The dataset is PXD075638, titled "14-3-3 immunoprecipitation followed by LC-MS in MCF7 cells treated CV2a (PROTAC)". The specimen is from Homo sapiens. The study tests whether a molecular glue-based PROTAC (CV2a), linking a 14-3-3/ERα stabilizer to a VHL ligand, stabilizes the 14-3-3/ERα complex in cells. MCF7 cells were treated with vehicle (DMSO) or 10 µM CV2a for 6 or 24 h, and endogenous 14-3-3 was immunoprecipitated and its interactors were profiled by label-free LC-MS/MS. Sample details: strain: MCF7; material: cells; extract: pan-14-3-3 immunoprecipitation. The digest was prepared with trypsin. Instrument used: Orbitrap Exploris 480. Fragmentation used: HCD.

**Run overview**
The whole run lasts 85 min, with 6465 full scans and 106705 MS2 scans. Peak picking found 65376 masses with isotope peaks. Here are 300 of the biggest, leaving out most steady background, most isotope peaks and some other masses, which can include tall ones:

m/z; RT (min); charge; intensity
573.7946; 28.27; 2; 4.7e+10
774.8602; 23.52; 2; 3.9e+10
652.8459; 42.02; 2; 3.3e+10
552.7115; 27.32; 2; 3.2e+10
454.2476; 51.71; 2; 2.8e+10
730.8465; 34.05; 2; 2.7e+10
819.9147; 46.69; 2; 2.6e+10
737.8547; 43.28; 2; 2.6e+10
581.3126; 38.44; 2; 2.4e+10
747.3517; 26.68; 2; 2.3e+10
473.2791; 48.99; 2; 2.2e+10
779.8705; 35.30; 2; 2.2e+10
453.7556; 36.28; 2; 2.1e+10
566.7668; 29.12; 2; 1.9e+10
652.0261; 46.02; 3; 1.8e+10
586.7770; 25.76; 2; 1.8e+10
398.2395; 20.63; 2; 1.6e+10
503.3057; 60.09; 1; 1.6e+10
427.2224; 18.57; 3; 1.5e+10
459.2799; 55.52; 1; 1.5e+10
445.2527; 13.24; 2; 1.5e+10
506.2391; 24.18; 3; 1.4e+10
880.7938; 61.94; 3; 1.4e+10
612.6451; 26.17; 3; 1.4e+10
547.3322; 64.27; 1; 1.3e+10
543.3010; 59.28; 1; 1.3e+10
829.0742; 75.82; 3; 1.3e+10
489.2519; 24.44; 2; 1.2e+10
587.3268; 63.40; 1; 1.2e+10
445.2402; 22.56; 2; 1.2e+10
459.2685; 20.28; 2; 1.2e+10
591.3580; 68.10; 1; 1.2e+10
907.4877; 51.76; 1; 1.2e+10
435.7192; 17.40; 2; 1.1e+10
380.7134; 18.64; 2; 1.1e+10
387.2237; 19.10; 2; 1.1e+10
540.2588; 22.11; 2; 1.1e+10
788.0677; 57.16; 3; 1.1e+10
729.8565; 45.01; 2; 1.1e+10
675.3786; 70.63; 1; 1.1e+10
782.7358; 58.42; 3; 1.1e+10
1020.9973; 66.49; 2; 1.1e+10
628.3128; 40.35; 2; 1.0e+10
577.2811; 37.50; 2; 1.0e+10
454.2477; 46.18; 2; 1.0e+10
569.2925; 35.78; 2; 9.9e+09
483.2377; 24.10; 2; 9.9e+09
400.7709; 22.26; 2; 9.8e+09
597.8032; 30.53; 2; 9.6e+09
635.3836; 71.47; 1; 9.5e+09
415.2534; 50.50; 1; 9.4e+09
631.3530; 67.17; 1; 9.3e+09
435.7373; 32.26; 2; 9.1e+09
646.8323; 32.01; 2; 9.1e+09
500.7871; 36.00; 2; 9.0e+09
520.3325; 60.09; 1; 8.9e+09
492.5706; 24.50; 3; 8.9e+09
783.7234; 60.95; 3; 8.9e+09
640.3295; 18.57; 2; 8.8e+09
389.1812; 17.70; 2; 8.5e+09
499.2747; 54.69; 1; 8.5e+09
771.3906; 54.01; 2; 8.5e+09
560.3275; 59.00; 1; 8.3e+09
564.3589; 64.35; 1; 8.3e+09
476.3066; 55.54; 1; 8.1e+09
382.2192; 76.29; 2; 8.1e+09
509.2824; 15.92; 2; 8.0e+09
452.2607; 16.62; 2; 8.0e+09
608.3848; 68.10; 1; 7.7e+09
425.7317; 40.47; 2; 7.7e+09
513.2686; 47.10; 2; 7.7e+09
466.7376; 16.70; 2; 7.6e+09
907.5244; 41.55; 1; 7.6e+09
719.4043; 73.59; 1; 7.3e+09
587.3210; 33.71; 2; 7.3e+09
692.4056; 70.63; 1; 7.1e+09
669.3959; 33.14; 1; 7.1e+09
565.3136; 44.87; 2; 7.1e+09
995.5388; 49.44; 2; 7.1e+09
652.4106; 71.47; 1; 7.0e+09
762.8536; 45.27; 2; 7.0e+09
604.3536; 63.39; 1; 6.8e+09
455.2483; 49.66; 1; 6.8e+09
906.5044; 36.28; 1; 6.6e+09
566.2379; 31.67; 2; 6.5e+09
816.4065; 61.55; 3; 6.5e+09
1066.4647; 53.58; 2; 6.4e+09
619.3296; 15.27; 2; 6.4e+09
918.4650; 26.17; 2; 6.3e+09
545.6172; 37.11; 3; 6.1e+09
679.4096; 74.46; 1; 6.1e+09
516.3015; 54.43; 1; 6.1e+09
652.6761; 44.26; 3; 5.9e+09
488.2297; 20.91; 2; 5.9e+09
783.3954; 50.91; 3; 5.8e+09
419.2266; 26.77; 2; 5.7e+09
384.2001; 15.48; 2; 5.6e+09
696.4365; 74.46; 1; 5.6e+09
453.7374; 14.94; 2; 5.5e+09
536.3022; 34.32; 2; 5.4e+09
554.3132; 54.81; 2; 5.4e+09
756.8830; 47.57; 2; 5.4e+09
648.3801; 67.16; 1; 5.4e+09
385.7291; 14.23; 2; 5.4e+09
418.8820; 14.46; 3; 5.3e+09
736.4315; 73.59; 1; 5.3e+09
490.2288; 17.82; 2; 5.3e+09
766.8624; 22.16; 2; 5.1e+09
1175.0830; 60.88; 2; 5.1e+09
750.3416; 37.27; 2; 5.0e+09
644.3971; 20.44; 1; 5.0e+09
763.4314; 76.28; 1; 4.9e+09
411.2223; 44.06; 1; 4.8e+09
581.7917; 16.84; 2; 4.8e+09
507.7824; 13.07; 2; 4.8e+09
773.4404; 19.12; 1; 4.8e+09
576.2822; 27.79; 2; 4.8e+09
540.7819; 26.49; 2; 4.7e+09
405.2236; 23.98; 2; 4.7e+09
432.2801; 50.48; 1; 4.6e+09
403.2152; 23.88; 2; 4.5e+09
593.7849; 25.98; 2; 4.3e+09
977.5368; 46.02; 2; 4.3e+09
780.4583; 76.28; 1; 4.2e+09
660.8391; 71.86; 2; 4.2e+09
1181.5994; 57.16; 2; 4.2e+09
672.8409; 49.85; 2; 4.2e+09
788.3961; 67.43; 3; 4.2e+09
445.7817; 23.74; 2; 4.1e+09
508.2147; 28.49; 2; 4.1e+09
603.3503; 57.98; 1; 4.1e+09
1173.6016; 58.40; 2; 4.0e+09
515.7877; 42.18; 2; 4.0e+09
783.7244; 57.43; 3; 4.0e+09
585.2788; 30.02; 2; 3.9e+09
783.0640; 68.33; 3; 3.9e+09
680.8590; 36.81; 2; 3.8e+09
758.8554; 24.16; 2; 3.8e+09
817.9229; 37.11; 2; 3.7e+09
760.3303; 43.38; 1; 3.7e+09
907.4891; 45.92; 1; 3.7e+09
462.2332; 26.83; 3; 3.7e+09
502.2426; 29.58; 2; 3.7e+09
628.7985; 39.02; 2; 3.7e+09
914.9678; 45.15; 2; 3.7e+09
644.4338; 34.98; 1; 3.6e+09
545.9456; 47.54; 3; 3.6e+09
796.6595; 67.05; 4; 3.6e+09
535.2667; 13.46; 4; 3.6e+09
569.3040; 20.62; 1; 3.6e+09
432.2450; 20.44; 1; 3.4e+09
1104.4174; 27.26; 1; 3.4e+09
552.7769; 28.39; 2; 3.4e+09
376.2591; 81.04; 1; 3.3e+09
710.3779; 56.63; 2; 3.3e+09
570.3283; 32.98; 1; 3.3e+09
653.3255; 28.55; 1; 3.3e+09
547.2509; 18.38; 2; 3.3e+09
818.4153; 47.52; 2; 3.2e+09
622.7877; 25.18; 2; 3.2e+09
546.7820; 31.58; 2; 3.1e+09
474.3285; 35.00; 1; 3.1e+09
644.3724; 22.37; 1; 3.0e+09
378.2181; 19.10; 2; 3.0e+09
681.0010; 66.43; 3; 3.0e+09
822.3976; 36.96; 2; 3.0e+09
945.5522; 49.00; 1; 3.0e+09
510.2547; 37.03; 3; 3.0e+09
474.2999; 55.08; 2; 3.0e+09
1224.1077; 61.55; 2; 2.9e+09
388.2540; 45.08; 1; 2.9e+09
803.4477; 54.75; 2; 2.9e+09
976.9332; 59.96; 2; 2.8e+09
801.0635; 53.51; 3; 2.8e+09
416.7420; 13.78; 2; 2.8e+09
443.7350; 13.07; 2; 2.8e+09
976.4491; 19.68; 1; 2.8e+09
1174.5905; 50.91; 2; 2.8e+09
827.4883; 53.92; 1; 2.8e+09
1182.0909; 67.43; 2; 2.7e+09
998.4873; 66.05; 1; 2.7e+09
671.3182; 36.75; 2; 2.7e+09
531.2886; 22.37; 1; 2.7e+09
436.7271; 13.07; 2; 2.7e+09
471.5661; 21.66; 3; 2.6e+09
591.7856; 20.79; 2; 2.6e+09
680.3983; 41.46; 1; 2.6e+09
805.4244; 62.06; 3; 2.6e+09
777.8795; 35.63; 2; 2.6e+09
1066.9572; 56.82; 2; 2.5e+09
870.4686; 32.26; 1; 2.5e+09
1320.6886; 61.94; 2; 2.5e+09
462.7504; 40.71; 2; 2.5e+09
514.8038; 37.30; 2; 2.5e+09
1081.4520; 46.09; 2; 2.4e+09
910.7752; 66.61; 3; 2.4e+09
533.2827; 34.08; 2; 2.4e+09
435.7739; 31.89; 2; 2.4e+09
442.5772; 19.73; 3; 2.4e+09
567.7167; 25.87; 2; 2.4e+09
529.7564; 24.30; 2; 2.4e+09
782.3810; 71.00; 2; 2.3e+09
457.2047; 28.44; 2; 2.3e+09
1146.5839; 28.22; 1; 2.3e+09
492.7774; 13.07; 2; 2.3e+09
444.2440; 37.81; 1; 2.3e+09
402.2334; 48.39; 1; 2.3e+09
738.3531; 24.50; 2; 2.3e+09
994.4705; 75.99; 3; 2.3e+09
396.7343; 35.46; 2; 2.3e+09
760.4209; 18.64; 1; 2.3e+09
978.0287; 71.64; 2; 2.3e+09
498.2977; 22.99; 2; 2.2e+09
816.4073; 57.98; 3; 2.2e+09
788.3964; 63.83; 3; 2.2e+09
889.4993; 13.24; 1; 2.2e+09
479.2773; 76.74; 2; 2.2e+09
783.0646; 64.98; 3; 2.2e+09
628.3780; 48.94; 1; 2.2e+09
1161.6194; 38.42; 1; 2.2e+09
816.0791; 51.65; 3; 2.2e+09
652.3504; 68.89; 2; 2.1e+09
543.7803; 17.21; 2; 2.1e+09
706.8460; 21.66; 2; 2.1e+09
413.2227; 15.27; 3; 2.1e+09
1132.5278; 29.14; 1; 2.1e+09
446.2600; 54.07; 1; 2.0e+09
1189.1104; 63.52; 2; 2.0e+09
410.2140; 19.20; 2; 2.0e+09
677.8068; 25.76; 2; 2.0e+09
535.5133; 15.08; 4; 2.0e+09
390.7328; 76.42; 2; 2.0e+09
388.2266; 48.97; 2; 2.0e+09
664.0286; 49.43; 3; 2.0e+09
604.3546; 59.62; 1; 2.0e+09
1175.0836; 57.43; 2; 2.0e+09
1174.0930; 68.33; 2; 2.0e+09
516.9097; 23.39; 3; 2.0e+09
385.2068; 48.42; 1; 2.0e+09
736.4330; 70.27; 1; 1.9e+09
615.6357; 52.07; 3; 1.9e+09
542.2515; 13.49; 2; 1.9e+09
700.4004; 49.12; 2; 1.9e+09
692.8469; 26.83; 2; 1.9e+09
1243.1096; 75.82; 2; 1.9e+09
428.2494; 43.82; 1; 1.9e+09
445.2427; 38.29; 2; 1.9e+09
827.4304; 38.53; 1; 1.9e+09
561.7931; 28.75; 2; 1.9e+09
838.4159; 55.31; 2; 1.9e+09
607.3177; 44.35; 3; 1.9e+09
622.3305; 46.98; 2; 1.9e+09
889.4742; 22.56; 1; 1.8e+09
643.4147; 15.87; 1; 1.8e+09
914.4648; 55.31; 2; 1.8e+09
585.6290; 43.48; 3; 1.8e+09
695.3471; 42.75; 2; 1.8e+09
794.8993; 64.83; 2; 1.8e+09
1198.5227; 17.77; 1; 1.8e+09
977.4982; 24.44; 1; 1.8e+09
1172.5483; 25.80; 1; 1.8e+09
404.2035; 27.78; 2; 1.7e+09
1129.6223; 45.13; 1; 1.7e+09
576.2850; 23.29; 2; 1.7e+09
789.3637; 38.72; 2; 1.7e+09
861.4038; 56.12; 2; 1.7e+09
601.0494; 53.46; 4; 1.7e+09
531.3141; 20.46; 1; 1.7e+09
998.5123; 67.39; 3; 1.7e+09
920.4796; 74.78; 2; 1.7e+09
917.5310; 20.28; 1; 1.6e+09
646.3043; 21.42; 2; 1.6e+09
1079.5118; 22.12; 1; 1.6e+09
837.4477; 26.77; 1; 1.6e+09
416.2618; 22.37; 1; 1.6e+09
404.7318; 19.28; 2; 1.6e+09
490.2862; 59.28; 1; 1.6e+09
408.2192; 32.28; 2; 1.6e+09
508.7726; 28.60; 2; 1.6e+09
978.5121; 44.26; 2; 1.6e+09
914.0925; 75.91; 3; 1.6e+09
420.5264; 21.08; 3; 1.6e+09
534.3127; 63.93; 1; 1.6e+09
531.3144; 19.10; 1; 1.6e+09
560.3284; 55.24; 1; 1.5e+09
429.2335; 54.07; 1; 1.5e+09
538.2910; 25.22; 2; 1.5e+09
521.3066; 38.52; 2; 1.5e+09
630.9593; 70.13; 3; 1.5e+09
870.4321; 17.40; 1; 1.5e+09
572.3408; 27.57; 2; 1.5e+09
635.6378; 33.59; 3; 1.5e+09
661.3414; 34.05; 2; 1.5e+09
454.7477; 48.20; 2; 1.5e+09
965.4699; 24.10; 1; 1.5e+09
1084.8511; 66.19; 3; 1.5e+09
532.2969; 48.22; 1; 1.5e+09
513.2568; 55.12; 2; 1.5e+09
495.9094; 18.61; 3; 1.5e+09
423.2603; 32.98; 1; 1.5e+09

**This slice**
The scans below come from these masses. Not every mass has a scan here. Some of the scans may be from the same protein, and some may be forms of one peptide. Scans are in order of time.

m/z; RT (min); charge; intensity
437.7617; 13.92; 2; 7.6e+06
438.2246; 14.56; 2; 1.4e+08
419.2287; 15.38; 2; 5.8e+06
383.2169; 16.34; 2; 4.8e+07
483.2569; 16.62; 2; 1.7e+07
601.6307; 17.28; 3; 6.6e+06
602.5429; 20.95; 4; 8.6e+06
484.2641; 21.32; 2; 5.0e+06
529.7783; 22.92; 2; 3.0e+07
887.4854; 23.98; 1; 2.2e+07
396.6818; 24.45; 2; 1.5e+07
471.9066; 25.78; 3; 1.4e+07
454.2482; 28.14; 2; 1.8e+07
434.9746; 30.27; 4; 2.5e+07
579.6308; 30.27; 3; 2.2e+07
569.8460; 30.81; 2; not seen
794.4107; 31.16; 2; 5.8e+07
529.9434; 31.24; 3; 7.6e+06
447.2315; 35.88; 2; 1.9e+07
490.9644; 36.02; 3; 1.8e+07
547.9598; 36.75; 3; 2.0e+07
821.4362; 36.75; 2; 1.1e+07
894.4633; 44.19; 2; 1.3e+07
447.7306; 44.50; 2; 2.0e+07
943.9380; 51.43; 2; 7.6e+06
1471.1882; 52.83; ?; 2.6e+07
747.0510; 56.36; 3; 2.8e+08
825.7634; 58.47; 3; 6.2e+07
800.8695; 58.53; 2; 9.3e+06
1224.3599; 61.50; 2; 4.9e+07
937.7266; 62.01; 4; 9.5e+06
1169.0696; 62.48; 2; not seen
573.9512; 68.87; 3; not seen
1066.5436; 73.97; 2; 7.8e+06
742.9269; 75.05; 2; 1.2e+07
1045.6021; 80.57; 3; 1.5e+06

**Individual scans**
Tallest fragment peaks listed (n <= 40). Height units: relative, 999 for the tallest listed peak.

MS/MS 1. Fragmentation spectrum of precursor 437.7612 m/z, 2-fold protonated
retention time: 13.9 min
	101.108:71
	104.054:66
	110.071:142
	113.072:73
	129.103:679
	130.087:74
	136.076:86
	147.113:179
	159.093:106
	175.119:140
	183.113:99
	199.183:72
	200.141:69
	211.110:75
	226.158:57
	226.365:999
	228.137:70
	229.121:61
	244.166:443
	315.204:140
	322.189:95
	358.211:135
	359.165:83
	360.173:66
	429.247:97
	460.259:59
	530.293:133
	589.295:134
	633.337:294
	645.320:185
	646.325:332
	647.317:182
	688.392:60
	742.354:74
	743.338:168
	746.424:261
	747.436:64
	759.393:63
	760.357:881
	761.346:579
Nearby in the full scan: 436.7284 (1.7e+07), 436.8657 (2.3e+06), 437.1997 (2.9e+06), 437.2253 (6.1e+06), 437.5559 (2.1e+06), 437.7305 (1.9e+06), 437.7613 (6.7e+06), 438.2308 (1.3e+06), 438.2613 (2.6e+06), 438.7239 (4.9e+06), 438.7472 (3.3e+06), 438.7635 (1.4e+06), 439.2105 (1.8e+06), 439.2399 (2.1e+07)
Fragment matches: 129.103 y1-H2O, 633.337 y6, 746.424 y7, 147.113 y1, 358.211 y4, 429.247 parent-NH3++, 130.087 y1-NH3, 101.108 a1
Peptide call: KLFQGPGK
Confidence: 0.85
Could also be: none

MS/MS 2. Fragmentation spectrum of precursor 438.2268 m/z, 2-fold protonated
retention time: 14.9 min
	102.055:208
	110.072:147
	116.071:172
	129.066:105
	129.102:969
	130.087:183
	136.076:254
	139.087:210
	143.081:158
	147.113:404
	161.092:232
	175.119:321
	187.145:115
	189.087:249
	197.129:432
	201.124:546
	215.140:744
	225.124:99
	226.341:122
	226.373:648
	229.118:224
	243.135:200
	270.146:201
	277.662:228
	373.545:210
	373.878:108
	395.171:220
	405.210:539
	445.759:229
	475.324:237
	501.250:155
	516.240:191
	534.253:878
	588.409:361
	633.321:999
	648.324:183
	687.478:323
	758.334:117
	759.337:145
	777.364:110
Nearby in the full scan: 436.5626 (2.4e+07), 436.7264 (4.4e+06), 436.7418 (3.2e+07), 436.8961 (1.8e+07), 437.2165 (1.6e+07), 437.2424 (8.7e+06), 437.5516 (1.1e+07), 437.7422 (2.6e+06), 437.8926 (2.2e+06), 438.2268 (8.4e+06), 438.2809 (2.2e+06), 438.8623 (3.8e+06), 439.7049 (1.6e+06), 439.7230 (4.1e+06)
Fragment matches: 633.321 y5, 534.253 y4, 215.140 a2, 405.210 y3, 175.119 y1, 102.055 a1, 243.135 b2, 516.240 y4-H2O, 225.124 b2-H2O
Peptide call: EIVETER
Confidence: 0.90
Could also be: none

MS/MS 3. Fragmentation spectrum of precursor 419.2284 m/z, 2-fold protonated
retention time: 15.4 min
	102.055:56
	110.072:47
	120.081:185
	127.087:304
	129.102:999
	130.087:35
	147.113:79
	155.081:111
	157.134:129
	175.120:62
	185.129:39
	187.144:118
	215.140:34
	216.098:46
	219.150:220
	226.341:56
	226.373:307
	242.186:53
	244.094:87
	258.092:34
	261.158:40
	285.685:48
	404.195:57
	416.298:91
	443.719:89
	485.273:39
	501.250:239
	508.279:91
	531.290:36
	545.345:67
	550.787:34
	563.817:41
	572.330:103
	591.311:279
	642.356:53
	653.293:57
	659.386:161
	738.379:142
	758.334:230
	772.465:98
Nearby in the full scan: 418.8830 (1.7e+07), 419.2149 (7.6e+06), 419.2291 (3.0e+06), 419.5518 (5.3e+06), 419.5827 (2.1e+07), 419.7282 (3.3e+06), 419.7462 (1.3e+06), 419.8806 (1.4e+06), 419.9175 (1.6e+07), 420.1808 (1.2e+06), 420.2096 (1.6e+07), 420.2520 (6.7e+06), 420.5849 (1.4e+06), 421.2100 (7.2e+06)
Fragment matches: 129.102 y1-H2O, 591.311 y7, 219.150 a2, 120.081 immonium F, 738.379 y8, 147.113 y1, 261.158 y3, 130.087 y1-NH3
Peptide call: VFGTTAGGK
Confidence: 0.99
Could also be: none
Another precursor seems to contribute: LKNELNELRK, charge 3, m/z 419.58; its peaks: 242.186 b2, 416.298 y3, 485.273 b4, 545.345 y4, 659.386 y5, 772.465 y6

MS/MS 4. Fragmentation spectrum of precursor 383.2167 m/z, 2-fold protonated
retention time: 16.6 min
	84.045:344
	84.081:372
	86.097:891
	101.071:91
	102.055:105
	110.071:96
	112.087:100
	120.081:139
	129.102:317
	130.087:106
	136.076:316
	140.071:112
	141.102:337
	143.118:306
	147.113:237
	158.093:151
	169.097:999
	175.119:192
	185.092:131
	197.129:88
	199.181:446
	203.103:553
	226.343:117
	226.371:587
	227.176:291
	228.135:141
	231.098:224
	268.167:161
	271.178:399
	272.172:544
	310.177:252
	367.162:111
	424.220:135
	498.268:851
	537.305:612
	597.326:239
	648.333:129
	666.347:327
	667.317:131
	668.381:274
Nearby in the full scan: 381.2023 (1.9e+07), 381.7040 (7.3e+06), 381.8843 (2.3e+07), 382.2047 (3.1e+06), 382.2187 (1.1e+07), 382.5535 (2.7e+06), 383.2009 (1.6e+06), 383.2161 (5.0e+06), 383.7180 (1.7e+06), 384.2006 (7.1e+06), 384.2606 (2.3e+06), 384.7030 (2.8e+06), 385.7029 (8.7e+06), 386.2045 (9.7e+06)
Fragment matches: 169.097 b2, 498.268 y4, 272.172 y2, 84.045 immonium E-H2O, 141.102 a2, 175.119 y1, 268.167 b3, 158.093 y1-NH3, 102.055 immonium E, 112.087 immonium R-NH3
Peptide call: PAVPEPR
Confidence: 0.98
Could also be: none

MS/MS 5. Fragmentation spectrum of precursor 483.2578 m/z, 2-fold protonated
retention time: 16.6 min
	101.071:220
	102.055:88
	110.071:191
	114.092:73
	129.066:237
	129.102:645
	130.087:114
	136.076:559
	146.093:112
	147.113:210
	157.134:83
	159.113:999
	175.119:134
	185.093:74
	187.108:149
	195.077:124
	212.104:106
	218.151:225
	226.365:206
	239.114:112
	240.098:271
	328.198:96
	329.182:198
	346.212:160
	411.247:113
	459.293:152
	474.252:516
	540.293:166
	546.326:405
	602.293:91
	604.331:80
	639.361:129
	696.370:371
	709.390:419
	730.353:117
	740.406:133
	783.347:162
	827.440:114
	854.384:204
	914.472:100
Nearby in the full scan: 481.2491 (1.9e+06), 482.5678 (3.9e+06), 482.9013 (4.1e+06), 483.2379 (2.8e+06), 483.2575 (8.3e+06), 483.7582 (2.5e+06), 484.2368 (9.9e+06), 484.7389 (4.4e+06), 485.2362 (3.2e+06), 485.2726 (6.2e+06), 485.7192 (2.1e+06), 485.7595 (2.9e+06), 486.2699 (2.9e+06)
Fragment matches: 129.102 y1-H2O, 136.076 immonium Y, 474.252 parent-H2O++, 709.390 y6, 546.326 y5, 240.098 b2-NH3, 218.151 y2, 101.071 a1, 147.113 y1, 329.182 y3-NH3, 346.212 y3, 459.293 y4, 730.353 b6-H2O, 130.087 y1-NH3, 239.114 b2-H2O, 328.198 y3-H2O, 602.293 b5-H2O
Peptide call: QQYSIQAK
Confidence: 0.99
Could also be: none
Another precursor seems to contribute: SVETDSSTVEHVR, charge 3, m/z 482.57; its peaks: 175.119 y1, 187.108 b2, 411.247 y3, 540.293 y4, 639.361 y5, 740.406 y6, 827.440 y7, 914.472 y8

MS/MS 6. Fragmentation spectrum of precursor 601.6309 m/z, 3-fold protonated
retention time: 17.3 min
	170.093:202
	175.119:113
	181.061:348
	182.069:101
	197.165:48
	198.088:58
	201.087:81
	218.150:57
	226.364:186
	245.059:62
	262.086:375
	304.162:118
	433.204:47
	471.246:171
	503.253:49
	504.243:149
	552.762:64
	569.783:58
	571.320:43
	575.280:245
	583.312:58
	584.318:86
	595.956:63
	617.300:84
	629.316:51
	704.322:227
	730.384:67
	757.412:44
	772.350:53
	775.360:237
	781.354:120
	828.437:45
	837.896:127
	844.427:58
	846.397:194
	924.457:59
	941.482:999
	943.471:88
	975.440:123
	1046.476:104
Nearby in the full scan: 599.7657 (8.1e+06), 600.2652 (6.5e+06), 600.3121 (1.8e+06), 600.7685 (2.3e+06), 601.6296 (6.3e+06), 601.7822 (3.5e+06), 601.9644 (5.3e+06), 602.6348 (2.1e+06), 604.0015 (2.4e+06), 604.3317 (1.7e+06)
Fragment matches: 575.280 y5, 775.360 y7, 704.322 y6, 846.397 y8, 504.243 y4, 837.896 y15++, 975.440 y9, 781.354 y14++, 304.162 y2, 175.119 y1, 1046.476 y10, 595.956 parent-NH3+++, 772.350 y14-H2O++, 629.316 b5, 433.204 y3, 757.412 b6
Peptide call: KLEEEKAEAAEAAEER
Confidence: 0.99
Could also be: none

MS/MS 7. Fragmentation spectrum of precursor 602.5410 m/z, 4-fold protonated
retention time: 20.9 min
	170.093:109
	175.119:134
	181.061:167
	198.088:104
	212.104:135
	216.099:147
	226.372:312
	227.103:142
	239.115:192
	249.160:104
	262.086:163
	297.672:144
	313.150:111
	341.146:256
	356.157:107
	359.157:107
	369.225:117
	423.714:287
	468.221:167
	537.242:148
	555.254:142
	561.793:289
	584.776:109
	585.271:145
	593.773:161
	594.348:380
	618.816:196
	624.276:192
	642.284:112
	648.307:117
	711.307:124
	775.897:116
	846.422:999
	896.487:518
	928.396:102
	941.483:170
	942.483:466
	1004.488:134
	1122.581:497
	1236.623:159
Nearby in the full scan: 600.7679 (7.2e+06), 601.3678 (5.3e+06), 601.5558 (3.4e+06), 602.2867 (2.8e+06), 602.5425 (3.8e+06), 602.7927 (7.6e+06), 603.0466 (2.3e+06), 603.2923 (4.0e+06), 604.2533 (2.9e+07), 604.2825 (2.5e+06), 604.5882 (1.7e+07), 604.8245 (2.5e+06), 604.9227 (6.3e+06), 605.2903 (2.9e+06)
Fragment matches: 896.487 y8, 1122.581 y10, 561.793 y10++, 341.146 NPE internal, 618.816 y11++, 239.115 b2, 624.276 b7-H2O, 468.221 b5, 1236.623 y11, 537.242 b6-H2O, 216.099 GAS internal, 555.254 b6, 711.307 b8-H2O, 775.897 y15++, 642.284 b7, 356.157 b8-H2O++, 198.088 GAS-H2O internal
Peptide call: THSAASSSQGASVNPEPLHSSLDK
Confidence: 0.90
Could also be: none

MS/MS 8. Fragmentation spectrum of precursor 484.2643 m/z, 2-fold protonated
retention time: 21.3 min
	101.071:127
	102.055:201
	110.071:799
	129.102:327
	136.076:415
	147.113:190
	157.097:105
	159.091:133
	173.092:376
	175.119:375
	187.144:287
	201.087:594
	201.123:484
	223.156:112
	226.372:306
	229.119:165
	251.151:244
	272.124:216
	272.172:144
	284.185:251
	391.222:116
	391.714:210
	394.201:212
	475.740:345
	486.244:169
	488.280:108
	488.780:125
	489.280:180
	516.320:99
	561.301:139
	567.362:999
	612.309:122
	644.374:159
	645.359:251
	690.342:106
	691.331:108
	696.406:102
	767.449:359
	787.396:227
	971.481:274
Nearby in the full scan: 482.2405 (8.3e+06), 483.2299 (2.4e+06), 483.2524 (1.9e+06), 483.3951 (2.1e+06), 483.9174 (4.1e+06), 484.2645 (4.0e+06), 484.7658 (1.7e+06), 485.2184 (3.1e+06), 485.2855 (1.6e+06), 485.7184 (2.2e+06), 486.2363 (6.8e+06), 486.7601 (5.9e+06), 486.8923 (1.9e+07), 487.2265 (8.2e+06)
Fragment matches: 567.362 y5, 201.087 b2, 173.092 a2, 175.119 y1, 767.449 y7, 284.185 y5++, 272.124 b3, 102.055 immonium E, 272.172 y2, 696.406 y6
Peptide call: AEAEPVVPR
Confidence: 0.99
Could also be: none

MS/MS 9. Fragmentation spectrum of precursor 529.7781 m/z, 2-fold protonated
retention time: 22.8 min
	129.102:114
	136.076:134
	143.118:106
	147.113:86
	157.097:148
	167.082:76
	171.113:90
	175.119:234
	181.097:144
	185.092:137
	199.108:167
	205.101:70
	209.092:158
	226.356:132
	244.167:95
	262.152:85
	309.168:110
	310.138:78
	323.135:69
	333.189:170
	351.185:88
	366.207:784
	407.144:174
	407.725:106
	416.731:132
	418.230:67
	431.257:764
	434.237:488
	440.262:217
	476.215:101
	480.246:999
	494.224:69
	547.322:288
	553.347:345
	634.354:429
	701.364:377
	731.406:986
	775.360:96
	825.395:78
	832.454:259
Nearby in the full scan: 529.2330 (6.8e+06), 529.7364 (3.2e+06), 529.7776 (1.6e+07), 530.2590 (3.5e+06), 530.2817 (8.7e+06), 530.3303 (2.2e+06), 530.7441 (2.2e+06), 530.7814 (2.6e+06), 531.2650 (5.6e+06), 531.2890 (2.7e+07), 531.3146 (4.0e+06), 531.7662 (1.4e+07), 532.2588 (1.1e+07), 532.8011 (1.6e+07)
Fragment matches: 731.406 y7, 366.207 y7++, 434.237 y4, 634.354 y6, 547.322 y5, 832.454 y8, 175.119 y1, 333.189 y3, 199.108 a2, 209.092 b2-H2O, 157.097 PS-CO internal, 185.092 PS internal, 416.731 y8++, 309.168 y6-NH3++, 407.725 y8-H2O++, 262.152 y2, 310.138 b3-H2O, 167.082 PS-H2O internal, 494.224 b5-H2O
Peptide call: EPTPSLTASR
Confidence: 0.99
Could also be: none

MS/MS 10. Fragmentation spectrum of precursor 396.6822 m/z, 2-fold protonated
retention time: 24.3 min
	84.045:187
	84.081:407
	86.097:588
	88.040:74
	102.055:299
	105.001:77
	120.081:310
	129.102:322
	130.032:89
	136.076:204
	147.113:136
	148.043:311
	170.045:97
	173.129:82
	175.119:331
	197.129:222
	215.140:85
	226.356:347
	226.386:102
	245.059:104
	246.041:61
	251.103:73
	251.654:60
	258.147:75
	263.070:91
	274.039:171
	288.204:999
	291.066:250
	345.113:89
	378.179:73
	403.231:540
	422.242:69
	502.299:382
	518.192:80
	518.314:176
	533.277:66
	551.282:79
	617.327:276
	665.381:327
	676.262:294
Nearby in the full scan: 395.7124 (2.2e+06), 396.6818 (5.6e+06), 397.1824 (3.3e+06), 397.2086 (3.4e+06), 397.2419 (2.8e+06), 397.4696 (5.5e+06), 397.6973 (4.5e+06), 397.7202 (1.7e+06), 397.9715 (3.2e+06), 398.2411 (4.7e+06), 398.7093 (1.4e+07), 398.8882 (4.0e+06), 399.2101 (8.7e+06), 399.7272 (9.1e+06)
Fragment matches: 403.231 y4, 84.081 immonium K-NH3, 129.102 y1-H2O, 102.055 a1, 84.045 immonium E-H2O, 147.113 y1, 518.192 b4, 258.147 y3-NH3
Peptide call: EEMQAGK
Confidence: 0.40
Could also be: none

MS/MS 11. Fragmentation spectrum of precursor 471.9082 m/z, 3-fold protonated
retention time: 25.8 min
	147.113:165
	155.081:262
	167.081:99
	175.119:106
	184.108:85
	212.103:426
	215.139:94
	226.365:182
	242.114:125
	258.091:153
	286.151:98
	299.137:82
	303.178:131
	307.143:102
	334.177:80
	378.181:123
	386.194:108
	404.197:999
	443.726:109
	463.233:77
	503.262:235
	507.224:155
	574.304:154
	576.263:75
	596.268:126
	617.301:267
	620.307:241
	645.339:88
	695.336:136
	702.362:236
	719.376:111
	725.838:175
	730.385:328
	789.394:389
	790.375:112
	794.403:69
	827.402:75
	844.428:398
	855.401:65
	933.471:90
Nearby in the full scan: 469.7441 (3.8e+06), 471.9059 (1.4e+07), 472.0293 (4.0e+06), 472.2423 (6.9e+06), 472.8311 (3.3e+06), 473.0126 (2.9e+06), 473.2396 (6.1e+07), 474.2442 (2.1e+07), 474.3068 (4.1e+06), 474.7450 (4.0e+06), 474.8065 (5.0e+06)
Fragment matches: 620.307 y5, 147.113 y1, 507.224 y4, 695.336 b6, 596.268 b5, 378.181 y3, 719.376 y6, 215.139 a2, 933.471 y8, 463.233 b4-H2O, 794.403 b7
Peptide call: LETHDVVIEC[Carbamidomethyl]AK
Confidence: 0.99
Could also be: none

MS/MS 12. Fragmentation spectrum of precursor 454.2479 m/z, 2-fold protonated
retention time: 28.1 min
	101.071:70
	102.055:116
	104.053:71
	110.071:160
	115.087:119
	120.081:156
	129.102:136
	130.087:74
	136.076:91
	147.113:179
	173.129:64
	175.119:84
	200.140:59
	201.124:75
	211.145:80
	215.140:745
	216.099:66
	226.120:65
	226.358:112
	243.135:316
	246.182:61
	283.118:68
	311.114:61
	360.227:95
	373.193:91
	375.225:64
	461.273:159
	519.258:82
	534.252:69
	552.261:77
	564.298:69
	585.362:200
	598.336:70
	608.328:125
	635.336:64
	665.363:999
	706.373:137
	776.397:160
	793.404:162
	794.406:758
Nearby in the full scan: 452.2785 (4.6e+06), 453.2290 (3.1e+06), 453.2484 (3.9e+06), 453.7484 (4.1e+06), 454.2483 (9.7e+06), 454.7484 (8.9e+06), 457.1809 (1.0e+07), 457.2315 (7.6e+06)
Fragment matches: 665.363 y6, 794.406 y7, 215.140 a2, 243.135 b2, 147.113 y1, 776.397 y7-H2O, 461.273 y4, 120.081 immonium F, 129.102 y1-H2O, 102.055 immonium E, 360.227 y3, 130.087 y1-NH3, 216.099 TN internal, 246.182 y2
Peptide call: IEGFTNVK
Confidence: 0.99
Could also be: none

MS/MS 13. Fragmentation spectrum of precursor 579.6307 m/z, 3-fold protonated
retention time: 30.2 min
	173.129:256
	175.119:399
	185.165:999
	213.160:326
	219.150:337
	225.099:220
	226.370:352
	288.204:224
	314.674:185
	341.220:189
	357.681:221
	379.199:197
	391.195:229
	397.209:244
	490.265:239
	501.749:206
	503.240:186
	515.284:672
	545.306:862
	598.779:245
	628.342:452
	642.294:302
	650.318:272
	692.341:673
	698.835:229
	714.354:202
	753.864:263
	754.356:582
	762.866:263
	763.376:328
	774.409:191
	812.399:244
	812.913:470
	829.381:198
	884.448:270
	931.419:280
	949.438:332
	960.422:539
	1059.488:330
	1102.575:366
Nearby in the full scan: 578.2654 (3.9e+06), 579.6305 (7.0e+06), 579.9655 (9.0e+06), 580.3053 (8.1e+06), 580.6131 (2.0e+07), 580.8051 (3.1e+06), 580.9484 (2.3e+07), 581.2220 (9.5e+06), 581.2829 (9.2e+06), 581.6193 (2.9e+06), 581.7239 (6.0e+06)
Fragment matches: 185.165 a2, 754.356 y13-NH3++, 960.422 y8, 175.119 y1, 1059.488 y9, 213.160 b2, 642.294 y11++, 753.864 y13-H2O++, 762.866 y13++, 598.779 y10++, 812.399 y14++, 490.265 y4, 698.835 y12++, 391.195 y3, 357.681 y6++, 225.099 SH internal, 714.354 y6, 829.381 y7, 341.220 b3
Peptide call: IVQLSHVMDSHVSER
Confidence: 0.99
Could also be: none

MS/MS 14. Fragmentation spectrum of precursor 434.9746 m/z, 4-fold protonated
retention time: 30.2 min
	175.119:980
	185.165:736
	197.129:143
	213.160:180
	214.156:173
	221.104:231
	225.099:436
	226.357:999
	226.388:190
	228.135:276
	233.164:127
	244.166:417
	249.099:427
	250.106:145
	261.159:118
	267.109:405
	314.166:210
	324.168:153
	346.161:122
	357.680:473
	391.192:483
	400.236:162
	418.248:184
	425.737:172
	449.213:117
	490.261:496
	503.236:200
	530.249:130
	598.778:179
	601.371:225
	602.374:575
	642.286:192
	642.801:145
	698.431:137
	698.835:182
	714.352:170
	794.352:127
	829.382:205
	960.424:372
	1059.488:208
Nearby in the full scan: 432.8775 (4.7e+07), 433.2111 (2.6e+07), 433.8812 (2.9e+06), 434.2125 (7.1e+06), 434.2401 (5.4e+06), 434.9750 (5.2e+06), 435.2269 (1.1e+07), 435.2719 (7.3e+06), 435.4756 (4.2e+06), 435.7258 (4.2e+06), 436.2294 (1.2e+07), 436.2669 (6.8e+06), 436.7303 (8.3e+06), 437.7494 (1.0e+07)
Same neutral mass as scan 13, at another charge and at about the same time. Shared peaks include scan 13's y6, y6++, y7, y8, y9, y10++, y11++ and y12++.
Fragment matches: 175.119 y1, 185.165 a2, 490.261 y4, 391.192 y3, 357.680 y6++, 225.099 SH internal, 960.424 y8, 228.135 VQ internal, 314.166 y5++, 1059.488 y9, 829.382 y7, 642.286 y11++, 698.835 y12++, 213.160 b2, 598.778 y10++, 714.352 y6, 324.168 SHV internal, 530.249 y9++
Peptide call: IVQLSHVMDSHVSER
Confidence: 0.99
Could also be: none

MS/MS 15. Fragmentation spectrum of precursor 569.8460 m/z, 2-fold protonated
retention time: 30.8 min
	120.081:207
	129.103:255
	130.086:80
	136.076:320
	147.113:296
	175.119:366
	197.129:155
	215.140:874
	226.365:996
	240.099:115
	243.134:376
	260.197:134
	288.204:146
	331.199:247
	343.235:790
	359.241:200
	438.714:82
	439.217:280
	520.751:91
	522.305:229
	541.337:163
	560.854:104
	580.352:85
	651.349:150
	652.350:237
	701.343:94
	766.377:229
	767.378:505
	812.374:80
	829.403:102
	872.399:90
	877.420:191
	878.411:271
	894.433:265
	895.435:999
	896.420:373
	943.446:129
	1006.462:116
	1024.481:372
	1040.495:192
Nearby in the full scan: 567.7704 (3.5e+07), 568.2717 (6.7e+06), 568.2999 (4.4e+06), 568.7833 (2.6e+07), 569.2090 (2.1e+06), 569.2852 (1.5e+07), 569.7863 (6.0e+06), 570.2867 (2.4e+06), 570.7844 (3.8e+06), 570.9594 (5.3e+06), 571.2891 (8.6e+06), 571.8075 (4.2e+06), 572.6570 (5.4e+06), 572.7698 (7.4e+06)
Fragment matches: 215.140 a2, 243.134 b2, 147.113 y1, 129.103 y1-H2O, 331.199 y3, 541.337 y5, 580.352 b5-H2O, 130.086 y1-NH3
Peptide call: ELNKLPLPSK
Confidence: 0.90
Could also be: none
Another precursor seems to contribute: LEQDEYALR, charge 2, m/z 568.78; its peaks: 175.119 y1, 288.204 y2, 359.241 y3, 522.305 y4, 651.349 y5, 766.377 y6, 894.433 y7

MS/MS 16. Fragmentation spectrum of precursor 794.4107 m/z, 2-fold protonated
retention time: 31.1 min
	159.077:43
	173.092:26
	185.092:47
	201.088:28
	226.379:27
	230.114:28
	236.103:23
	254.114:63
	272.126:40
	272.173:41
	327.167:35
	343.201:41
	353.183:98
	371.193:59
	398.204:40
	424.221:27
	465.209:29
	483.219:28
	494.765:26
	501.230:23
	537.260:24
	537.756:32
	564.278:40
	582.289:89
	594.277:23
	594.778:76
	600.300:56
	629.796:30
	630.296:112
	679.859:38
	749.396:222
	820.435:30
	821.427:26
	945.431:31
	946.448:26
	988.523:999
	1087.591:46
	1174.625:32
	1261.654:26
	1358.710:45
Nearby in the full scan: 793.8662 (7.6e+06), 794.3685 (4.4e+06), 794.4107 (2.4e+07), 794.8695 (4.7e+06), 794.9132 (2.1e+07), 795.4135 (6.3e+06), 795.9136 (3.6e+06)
Fragment matches: 988.523 y10, 749.396 y7, 582.289 b7-H2O, 254.114 PSS-H2O internal, 371.193 PSSV internal, 600.300 b7, 185.092 PS internal, 1087.591 y11, 1358.710 y14, 159.077 b2, 272.173 y2, 272.126 PSS internal, 679.859 y14++, 327.167 b4, 1174.625 y12, 820.435 y8, 230.114 b3, 483.219 b6-H2O, 1261.654 y13, 494.765 y10++, 501.230 b6
Peptide call: SAAPSSVPAAPPGPEPR
Confidence: 0.99
Could also be: none

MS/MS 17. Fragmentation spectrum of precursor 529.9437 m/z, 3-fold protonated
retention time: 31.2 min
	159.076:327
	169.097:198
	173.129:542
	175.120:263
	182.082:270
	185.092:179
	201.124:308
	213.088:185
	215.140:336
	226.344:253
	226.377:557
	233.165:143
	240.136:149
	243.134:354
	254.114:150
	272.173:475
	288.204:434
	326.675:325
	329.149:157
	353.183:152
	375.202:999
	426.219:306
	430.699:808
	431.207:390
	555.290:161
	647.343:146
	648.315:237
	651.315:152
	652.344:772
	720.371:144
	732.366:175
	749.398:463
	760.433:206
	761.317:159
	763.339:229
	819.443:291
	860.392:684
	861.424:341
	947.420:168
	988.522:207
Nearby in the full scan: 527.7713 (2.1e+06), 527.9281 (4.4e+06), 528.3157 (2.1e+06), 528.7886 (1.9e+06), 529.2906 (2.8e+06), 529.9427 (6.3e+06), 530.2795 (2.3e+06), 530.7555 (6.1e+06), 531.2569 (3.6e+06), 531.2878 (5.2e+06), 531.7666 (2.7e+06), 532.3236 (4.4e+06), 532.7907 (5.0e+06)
Same neutral mass as scan 16, in a different charge state and at about the same time. Recurring here: that scan's b2, y2, y7 and y10.
Fragment matches: 375.202 y7++, 652.344 y6, 272.173 y2, 749.398 y7, 159.076 b2, 326.675 y6++, 175.120 y1, 988.522 y10, 732.366 y7-NH3, 555.290 y5, 240.136 AAP internal
Peptide call: SAAPSSVPAAPPGPEPR
Confidence: 0.90
Could also be: none

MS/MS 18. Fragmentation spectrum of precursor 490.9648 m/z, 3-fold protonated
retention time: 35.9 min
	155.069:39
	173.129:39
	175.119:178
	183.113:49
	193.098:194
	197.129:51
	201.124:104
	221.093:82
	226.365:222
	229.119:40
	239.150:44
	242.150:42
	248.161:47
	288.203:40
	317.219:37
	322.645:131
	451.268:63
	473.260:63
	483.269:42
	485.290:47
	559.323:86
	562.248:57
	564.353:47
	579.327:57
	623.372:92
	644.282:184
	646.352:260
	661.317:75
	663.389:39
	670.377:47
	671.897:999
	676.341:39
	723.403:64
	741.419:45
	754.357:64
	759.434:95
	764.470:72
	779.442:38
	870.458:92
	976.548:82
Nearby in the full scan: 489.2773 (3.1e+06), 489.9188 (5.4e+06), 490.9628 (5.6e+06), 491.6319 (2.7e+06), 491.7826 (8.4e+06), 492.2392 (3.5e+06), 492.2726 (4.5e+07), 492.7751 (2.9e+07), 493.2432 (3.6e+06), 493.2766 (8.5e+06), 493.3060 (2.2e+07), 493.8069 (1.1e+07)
Fragment matches: 671.897 y11++, 175.119 y1, 623.372 y10++, 976.548 y8, 764.470 y6, 451.268 y3, 579.327 PLRPD internal, 564.353 y4, 485.290 parent-NH3+++, 663.389 y11-NH3++
Peptide call: KPLRPDSLIIYR
Confidence: 0.99
Could also be: none

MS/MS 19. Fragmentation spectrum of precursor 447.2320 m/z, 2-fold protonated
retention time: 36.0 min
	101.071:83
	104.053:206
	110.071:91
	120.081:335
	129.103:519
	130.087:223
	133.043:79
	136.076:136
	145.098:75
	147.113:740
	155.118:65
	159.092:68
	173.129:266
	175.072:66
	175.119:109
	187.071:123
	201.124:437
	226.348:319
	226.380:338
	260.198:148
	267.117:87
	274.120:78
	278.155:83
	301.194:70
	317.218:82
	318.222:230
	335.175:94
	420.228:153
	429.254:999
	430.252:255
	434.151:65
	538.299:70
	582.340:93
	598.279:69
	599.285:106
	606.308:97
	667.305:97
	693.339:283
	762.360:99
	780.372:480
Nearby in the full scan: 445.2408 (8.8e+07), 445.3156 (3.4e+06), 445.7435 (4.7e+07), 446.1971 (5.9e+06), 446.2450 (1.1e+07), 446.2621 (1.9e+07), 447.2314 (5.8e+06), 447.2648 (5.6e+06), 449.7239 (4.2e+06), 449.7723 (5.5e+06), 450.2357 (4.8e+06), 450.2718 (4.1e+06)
Fragment matches: 147.113 y1, 129.103 y1-H2O, 780.372 y6, 201.124 b2, 693.339 y5, 173.129 a2, 130.087 y1-NH3, 420.228 y3, 260.198 y2, 762.360 y6-H2O, 606.308 y4, 133.043 immonium C(cam), 159.092 immonium W, 434.151 SWC[Carbamidomethyl] internal
Peptide call: LSSWC[Carbamidomethyl]LK
Confidence: 0.99
Could also be: none

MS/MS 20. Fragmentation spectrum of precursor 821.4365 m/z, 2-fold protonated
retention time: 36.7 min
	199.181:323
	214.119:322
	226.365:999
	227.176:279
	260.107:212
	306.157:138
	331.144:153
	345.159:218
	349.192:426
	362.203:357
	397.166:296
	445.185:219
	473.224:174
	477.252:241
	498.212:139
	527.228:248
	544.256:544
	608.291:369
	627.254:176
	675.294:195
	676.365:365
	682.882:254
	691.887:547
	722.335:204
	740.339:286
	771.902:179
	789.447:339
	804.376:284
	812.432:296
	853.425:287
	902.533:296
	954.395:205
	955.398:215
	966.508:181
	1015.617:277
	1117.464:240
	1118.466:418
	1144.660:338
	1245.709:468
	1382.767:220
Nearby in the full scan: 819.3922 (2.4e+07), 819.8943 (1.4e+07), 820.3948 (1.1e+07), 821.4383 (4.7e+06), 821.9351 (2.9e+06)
Fragment matches: 691.887 y12++, 1245.709 y11, 676.365 y6, 362.203 y3, 789.447 y7, 1144.660 y10, 199.181 LL-CO internal, 397.166 b3, 812.432 parent-H2O++, 902.533 y8, 853.425 b7, 740.339 b6, 227.176 LL internal, 1015.617 y9, 682.882 y12-H2O++, 1382.767 y12, 260.107 b2, 722.335 b6-H2O, 966.508 b8, 771.902 y13++, 627.254 b5, 498.212 b4
Peptide call: VC[Carbamidomethyl]HTELLLSQVSQK
Confidence: 0.99
Could also be: none

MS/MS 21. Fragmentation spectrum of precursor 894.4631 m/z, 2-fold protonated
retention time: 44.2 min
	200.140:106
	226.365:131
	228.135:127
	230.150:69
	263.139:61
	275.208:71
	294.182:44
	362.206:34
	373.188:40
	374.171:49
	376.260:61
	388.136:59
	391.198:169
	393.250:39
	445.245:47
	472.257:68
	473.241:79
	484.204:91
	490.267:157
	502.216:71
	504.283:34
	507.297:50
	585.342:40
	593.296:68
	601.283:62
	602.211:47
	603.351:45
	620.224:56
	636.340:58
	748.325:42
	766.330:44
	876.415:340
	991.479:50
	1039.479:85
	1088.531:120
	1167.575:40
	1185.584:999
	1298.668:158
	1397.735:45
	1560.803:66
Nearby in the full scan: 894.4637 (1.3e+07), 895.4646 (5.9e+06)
Fragment matches: 1185.584 y10, 876.415 y7-H2O, 391.198 b3, 1298.668 y11, 490.267 b4, 228.135 b2, 1088.531 y9, 200.140 a2, 473.241 b4-NH3, 275.208 y2, 230.150 TK internal, 593.296 y10++, 472.257 b4-H2O, 1560.803 y13, 263.139 VY internal, 376.260 y3, 388.136 EEE internal, 636.340 y5, 507.297 y4, 991.479 y8, 374.171 b3-NH3, 1397.735 y12, 603.351 b5, 373.188 b3-H2O, 1167.575 y10-H2O, 585.342 b5-H2O, 362.206 VYV internal
Peptide call: QVYVLPPPEEEMTKK
Confidence: 0.99
Could also be: none

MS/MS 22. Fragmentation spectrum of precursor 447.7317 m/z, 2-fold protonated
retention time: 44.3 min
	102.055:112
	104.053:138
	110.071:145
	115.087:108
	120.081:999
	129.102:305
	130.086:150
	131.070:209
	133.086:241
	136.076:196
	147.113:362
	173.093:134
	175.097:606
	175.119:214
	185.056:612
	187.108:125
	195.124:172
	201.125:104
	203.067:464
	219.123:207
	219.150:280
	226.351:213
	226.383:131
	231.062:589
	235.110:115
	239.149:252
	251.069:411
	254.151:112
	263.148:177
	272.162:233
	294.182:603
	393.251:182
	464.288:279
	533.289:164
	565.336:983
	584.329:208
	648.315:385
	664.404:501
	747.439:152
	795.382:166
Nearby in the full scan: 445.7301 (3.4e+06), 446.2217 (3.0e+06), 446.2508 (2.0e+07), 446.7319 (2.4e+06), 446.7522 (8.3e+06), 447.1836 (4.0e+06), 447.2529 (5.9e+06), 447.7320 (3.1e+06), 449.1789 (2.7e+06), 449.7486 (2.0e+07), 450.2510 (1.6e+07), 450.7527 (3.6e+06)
Fragment matches: 120.081 immonium F, 565.336 y5, 294.182 y2, 231.062 b2, 664.404 y6, 203.067 a2, 147.113 y1, 129.102 y1-H2O, 464.288 y4, 272.162 VTA internal, 393.251 y3, 130.086 y1-NH3, 173.093 TA internal, 254.151 VTA-H2O internal, 201.125 VT internal
Peptide call: DDVTAVFK
Confidence: 0.99
Could also be: none

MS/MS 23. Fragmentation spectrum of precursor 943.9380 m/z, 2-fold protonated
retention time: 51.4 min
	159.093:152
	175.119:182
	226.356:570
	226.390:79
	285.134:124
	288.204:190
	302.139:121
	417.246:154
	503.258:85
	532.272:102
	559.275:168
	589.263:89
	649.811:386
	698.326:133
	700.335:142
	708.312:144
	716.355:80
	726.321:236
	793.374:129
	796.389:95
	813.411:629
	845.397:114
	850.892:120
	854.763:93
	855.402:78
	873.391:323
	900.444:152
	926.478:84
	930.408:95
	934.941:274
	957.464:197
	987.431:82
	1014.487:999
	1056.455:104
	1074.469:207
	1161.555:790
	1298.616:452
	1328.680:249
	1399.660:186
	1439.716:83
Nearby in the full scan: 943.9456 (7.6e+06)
Fragment matches: 1014.487 y10, 1161.555 y11, 813.411 y7, 1298.616 y12, 649.811 y12++, 873.391 b7, 934.941 parent-H2O++, 726.321 b6, 1074.469 b10, 957.464 y9, 288.204 y2, 1399.660 y13, 175.119 y1, 417.246 y3, 900.444 y8, 159.093 immonium W, 708.312 b6-H2O, 700.335 y13++, 698.326 a6, 793.374 y14++, 285.134 HF internal, 302.139 b3, 850.892 y15++, 845.397 a7, 1056.455 b10-H2O, 532.272 y4, 796.389 y7-NH3, 930.408 b8, 589.263 b5, 987.431 b9, 716.355 y6
Peptide call: SVDWTHFGGSPPSDEIR
Confidence: 0.99
Could also be: none

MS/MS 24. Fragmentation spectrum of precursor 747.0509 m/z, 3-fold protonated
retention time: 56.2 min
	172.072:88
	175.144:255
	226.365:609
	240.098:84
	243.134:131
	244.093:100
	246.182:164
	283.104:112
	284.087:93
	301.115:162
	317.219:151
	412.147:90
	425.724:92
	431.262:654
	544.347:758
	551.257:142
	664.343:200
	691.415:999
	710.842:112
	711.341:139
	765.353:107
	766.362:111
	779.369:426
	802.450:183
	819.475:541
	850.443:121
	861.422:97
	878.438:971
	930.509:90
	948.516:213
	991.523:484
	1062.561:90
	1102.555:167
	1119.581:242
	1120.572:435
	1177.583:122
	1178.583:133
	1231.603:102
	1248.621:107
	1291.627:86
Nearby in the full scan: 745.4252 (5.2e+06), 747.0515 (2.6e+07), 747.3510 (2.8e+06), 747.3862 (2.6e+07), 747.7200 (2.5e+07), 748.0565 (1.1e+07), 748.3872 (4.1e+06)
Fragment matches: no assignments
Peptide call: no confident match

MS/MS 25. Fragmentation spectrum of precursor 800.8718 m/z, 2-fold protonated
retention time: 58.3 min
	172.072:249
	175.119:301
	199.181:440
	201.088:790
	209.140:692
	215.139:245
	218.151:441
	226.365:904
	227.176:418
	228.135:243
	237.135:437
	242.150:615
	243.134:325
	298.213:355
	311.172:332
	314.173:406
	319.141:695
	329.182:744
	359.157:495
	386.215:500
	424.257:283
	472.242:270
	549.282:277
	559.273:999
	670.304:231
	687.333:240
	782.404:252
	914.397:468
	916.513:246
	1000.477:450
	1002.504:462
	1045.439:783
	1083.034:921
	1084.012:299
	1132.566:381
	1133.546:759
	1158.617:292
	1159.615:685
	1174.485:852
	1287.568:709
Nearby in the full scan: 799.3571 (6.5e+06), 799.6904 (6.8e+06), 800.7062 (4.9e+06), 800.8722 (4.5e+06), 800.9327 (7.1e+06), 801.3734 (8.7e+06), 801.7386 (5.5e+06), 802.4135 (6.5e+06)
Fragment matches: 1174.485 y9, 201.088 b2, 1045.439 y8, 1287.568 y10, 386.215 y3, 914.397 y7, 314.173 b3, 298.213 AIL internal, 175.119 y1, 549.282 y4, 687.333 b6
Peptide call: EAILEMDSYYPNR
Confidence: 0.99
Could also be: none

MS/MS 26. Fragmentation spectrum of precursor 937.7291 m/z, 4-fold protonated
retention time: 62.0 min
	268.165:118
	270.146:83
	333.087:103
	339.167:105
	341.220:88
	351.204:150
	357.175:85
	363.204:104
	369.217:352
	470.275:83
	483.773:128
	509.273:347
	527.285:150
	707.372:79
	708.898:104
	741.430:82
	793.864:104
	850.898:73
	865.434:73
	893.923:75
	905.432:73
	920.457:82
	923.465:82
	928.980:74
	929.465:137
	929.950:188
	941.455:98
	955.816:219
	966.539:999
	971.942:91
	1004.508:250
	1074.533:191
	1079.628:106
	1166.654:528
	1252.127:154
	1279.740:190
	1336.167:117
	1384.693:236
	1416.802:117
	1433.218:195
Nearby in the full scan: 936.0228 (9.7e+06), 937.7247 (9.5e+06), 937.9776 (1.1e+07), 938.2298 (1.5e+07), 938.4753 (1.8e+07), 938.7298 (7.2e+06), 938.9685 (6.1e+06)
Fragment matches: 966.539 y9, 1166.654 y11, 369.217 b4, 509.273 b6-H2O, 1384.693 y25++, 955.816 y26+++, 1433.218 y26++, 1074.533 y30+++, 1279.740 y12, 1252.127 y22++, 527.285 b6, 351.204 b4-H2O, 483.773 y9++, 268.165 PLG internal, 1416.802 y13, 1336.167 y24++, 1079.628 y10, 363.204 PPPA internal, 708.898 y13++, 341.220 a4, 357.175 PATS internal, 470.275 y4, 270.146 TPA internal, 920.457 b19++, 741.430 y7, 923.465 y25+++, 865.434 b10-H2O
Peptide call: GTPLGTPATSPPPAPLC[Carbamidomethyl]HSDDYVHISLPQATVTPPR
Confidence: 0.90
Could also be: none

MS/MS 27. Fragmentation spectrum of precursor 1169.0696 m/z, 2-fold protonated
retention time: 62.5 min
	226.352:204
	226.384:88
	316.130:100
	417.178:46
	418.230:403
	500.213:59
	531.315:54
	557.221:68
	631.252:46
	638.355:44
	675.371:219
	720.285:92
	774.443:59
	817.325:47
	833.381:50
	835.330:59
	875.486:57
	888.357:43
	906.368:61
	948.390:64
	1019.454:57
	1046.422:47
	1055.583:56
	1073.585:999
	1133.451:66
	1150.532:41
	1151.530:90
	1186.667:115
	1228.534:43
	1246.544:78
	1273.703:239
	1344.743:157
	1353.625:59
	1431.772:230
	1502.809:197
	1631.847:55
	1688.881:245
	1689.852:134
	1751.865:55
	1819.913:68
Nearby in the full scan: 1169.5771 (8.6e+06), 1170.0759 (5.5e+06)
Fragment matches: 1073.585 y11, 418.230 y4, 1688.881 y18, 1273.703 y13, 1431.772 y15, 675.371 y7, 1502.809 y16, 1344.743 y14, 1186.667 y12, 316.130 b2, 1246.544 b12-H2O, 1819.913 y19, 1133.451 b11-H2O, 906.368 b8, 774.443 y8, 500.213 b4-H2O, 835.330 b7, 875.486 y9, 1055.583 y11-H2O, 1631.847 y17, 531.315 y5, 1046.422 b10-H2O, 817.325 b7-H2O, 417.178 b3, 631.252 b5-H2O, 888.357 b8-H2O
Peptide call: WETTMGEASASIPTTVGSLPSSK
Confidence: 0.95
Could also be: none

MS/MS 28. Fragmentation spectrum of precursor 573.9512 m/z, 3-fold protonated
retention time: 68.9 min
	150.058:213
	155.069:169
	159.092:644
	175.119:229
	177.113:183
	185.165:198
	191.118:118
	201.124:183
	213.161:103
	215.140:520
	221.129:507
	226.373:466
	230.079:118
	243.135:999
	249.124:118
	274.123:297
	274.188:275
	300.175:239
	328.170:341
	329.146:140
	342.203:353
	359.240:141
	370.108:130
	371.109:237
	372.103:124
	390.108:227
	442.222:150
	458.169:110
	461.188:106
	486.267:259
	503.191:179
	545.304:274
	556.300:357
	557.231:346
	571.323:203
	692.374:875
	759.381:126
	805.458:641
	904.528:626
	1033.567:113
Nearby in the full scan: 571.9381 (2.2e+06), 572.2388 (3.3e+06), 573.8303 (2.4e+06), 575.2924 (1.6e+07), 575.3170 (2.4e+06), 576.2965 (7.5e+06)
Fragment matches: 159.092 immonium W, 328.170 y5-NH3++, 274.188 y2, 486.267 y4, 175.119 y1, 759.381 y6
Peptide call: SPLSPTETFSWPDVR isolated at M+1
Confidence: 0.70
Could also be: none

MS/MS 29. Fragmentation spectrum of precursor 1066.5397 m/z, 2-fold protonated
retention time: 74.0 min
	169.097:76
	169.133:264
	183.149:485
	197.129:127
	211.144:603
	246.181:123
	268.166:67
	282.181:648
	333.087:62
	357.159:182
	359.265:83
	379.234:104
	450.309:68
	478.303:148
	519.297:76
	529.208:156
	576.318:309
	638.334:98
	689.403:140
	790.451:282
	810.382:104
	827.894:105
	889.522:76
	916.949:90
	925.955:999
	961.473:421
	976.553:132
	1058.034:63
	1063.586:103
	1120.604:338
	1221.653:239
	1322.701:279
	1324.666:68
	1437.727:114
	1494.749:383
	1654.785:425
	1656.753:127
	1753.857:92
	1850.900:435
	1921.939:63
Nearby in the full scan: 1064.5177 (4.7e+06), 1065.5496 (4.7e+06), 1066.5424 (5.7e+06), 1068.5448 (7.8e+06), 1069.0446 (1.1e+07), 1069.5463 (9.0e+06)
Fragment matches: 925.955 y18++, 282.181 b3, 211.144 b2, 183.149 a2, 1850.900 y18, 1654.785 y16, 961.473 y19++, 1494.749 y15, 1120.604 y11, 576.318 y5, 790.451 y7, 1322.701 y13, 169.133 PV-CO internal, 1221.653 y12, 357.159 PVC[Carbamidomethyl] internal, 529.208 PVC[Carbamidomethyl]GD internal, 478.303 b5, 689.403 y6, 976.553 y9, 197.129 PV internal, 246.181 y2, 1437.727 y14, 827.894 y16++, 810.382 b8, 379.234 b4, 1063.586 y10, 638.334 b6, 1753.857 y17, 916.949 y18-H2O++, 359.265 y3, 169.097 AP internal, 519.297 y4, 889.522 y8, 450.309 a5, 268.166 APV internal, 1921.939 y19, 1058.034 parent-NH3++, 333.087 C[Carbamidomethyl]GD internal
Peptide call: PLAPVC[Carbamidomethyl]GDTTGSSVTLGC[Carbamidomethyl]LVK
Confidence: 0.99
Could also be: none

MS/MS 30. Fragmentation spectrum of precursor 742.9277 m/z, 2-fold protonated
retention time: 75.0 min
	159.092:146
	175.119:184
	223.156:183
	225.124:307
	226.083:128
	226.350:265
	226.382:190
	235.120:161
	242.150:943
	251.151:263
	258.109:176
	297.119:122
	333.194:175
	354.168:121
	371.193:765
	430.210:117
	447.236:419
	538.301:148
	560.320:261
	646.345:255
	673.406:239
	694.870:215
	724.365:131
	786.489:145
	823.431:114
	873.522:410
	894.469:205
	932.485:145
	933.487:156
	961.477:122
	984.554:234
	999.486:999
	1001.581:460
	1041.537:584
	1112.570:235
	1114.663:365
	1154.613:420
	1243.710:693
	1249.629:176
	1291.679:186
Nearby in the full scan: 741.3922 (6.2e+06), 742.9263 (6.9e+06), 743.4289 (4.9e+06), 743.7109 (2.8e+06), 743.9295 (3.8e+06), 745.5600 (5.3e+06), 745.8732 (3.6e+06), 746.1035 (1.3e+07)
Fragment matches: 242.150 b2, 371.193 b3, 1243.710 y10, 1001.581 y8, 447.236 y3, 873.522 y7, 1114.663 y9, 225.124 b2-NH3, 560.320 y4, 673.406 y5, 984.554 y8-NH3, 258.109 QE internal, 333.194 y2, 159.092 immonium W, 786.489 y6, 354.168 b3-NH3, 430.210 y3-NH3
Peptide call: LQEIQSLLINWK
Confidence: 0.99
Could also be: none

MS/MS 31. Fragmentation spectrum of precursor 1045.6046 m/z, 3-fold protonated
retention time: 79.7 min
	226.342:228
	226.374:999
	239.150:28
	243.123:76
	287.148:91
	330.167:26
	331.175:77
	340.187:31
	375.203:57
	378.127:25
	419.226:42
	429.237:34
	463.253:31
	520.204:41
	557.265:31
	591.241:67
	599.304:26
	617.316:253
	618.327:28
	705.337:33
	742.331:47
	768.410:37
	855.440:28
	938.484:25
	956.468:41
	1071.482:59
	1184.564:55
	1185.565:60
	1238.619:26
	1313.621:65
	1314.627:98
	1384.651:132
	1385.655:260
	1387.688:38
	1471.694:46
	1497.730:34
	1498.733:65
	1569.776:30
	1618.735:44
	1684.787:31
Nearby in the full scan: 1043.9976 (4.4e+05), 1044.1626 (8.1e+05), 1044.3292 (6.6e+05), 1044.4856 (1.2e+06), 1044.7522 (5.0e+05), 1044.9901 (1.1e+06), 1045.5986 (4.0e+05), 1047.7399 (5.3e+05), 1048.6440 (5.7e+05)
Fragment matches: no assignments
Peptide call: no confident match
A peptide near this m/z would explain some peaks: AAFDDAIAELDTLSEESYK, charge 2, m/z 1044.49; its peaks: 520.204 b5, 591.241 b6, 742.331 y6, 1071.482 y9, 1184.564 y10, 1384.651 y12, 1497.730 y13

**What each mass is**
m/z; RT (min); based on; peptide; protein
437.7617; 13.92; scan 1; KLFQGPGK; FAM110C
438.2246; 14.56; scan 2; EIVETER; PLEKHG3 (or a close relative)
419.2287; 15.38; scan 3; VFGTTAGGK; TSC1
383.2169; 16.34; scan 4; PAVPEPR; MISP3
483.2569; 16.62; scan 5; QQYSIQAK; PLEKHG3
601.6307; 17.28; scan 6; KLEEEKAEAAEAAEER; TSC1
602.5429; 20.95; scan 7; THSAASSSQGASVNPEPLHSSLDK; TSC1
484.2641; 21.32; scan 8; AEAEPVVPR; TSC1
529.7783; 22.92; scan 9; EPTPSLTASR; MISP3
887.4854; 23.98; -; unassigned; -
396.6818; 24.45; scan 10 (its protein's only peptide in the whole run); EEMQAGK (only a guess); CNOT4, if the peptide is right (rests on one peptide)
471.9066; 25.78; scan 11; LETHDVVIEC[Carbamidomethyl]AK; TSC1
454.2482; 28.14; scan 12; IEGFTNVK; GIPC1
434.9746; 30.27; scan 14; IVQLSHVMDSHVSER; PLEKHG3
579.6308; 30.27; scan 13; IVQLSHVMDSHVSER; PLEKHG3
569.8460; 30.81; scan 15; ELNKLPLPSK; TSC1
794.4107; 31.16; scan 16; SAAPSSVPAAPPGPEPR; FAM110C
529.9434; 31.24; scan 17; SAAPSSVPAAPPGPEPR; FAM110C
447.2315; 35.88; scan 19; LSSWC[Carbamidomethyl]LK; TSC1
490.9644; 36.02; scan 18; KPLRPDSLIIYR; FAM110C
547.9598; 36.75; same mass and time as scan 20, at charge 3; VC[Carbamidomethyl]HTELLLSQVSQK; TSC1
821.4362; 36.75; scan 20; VC[Carbamidomethyl]HTELLLSQVSQK; TSC1
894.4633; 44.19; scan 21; QVYVLPPPEEEMTKK; -
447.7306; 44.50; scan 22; DDVTAVFK; TSC1
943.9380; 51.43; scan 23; SVDWTHFGGSPPSDEIR; TSC1
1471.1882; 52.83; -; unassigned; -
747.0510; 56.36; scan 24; unassigned; -
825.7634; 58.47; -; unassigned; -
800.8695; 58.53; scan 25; EAILEMDSYYPNR; PLEKHG3
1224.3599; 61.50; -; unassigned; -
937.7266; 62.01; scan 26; GTPLGTPATSPPPAPLC[Carbamidomethyl]HSDDYVHISLPQATVTPPR; TSC1
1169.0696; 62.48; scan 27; WETTMGEASASIPTTVGSLPSSK; TSC1
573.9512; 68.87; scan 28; SPLSPTETFSWPDVR isolated at M+1 (uncertain); PLEKHG3, if the peptide is right
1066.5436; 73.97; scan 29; PLAPVC[Carbamidomethyl]GDTTGSSVTLGC[Carbamidomethyl]LVK; -
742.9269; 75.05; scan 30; LQEIQSLLINWK; PLEKHG3
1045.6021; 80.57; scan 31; unassigned; -

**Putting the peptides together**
- Scans 1, 16, 17 and 18: 3 peptides of Protein FAM110C (FAM110C, Q1W6H9). These scans cover residues 93-104, 125-132 and 174-190 of its 321 residues.
- Scans 2, 5, 13, 14, 25 and 30: 5 peptides of Pleckstrin homology domain-containing family G member 3 (PLEKHG3, A1L390). These scans cover residues 100-106, 282-293, 370-377, 407-419 and 907-921 of its 1219 residues. 1 of the peptides could also come from a close relative. Scan 28 may belong here too.
- Scans 3, 6, 7, 8, 11, 15, 19, 20, 22, 23, 26 and 27: 12 peptides of Hamartin (TSC1, Q92574). These scans cover residues 23-30, 161-167, 250-261, 376-420, 492-500, 519-542, 663-689, 821-834, 977-992 and 1063-1085 of its 1164 residues.
- Scans 4 and 9: 2 peptides of Uncharacterized protein MISP3 (MISP3, Q96FF7). These scans cover residues 82-88 and 183-192 of its 219 residues.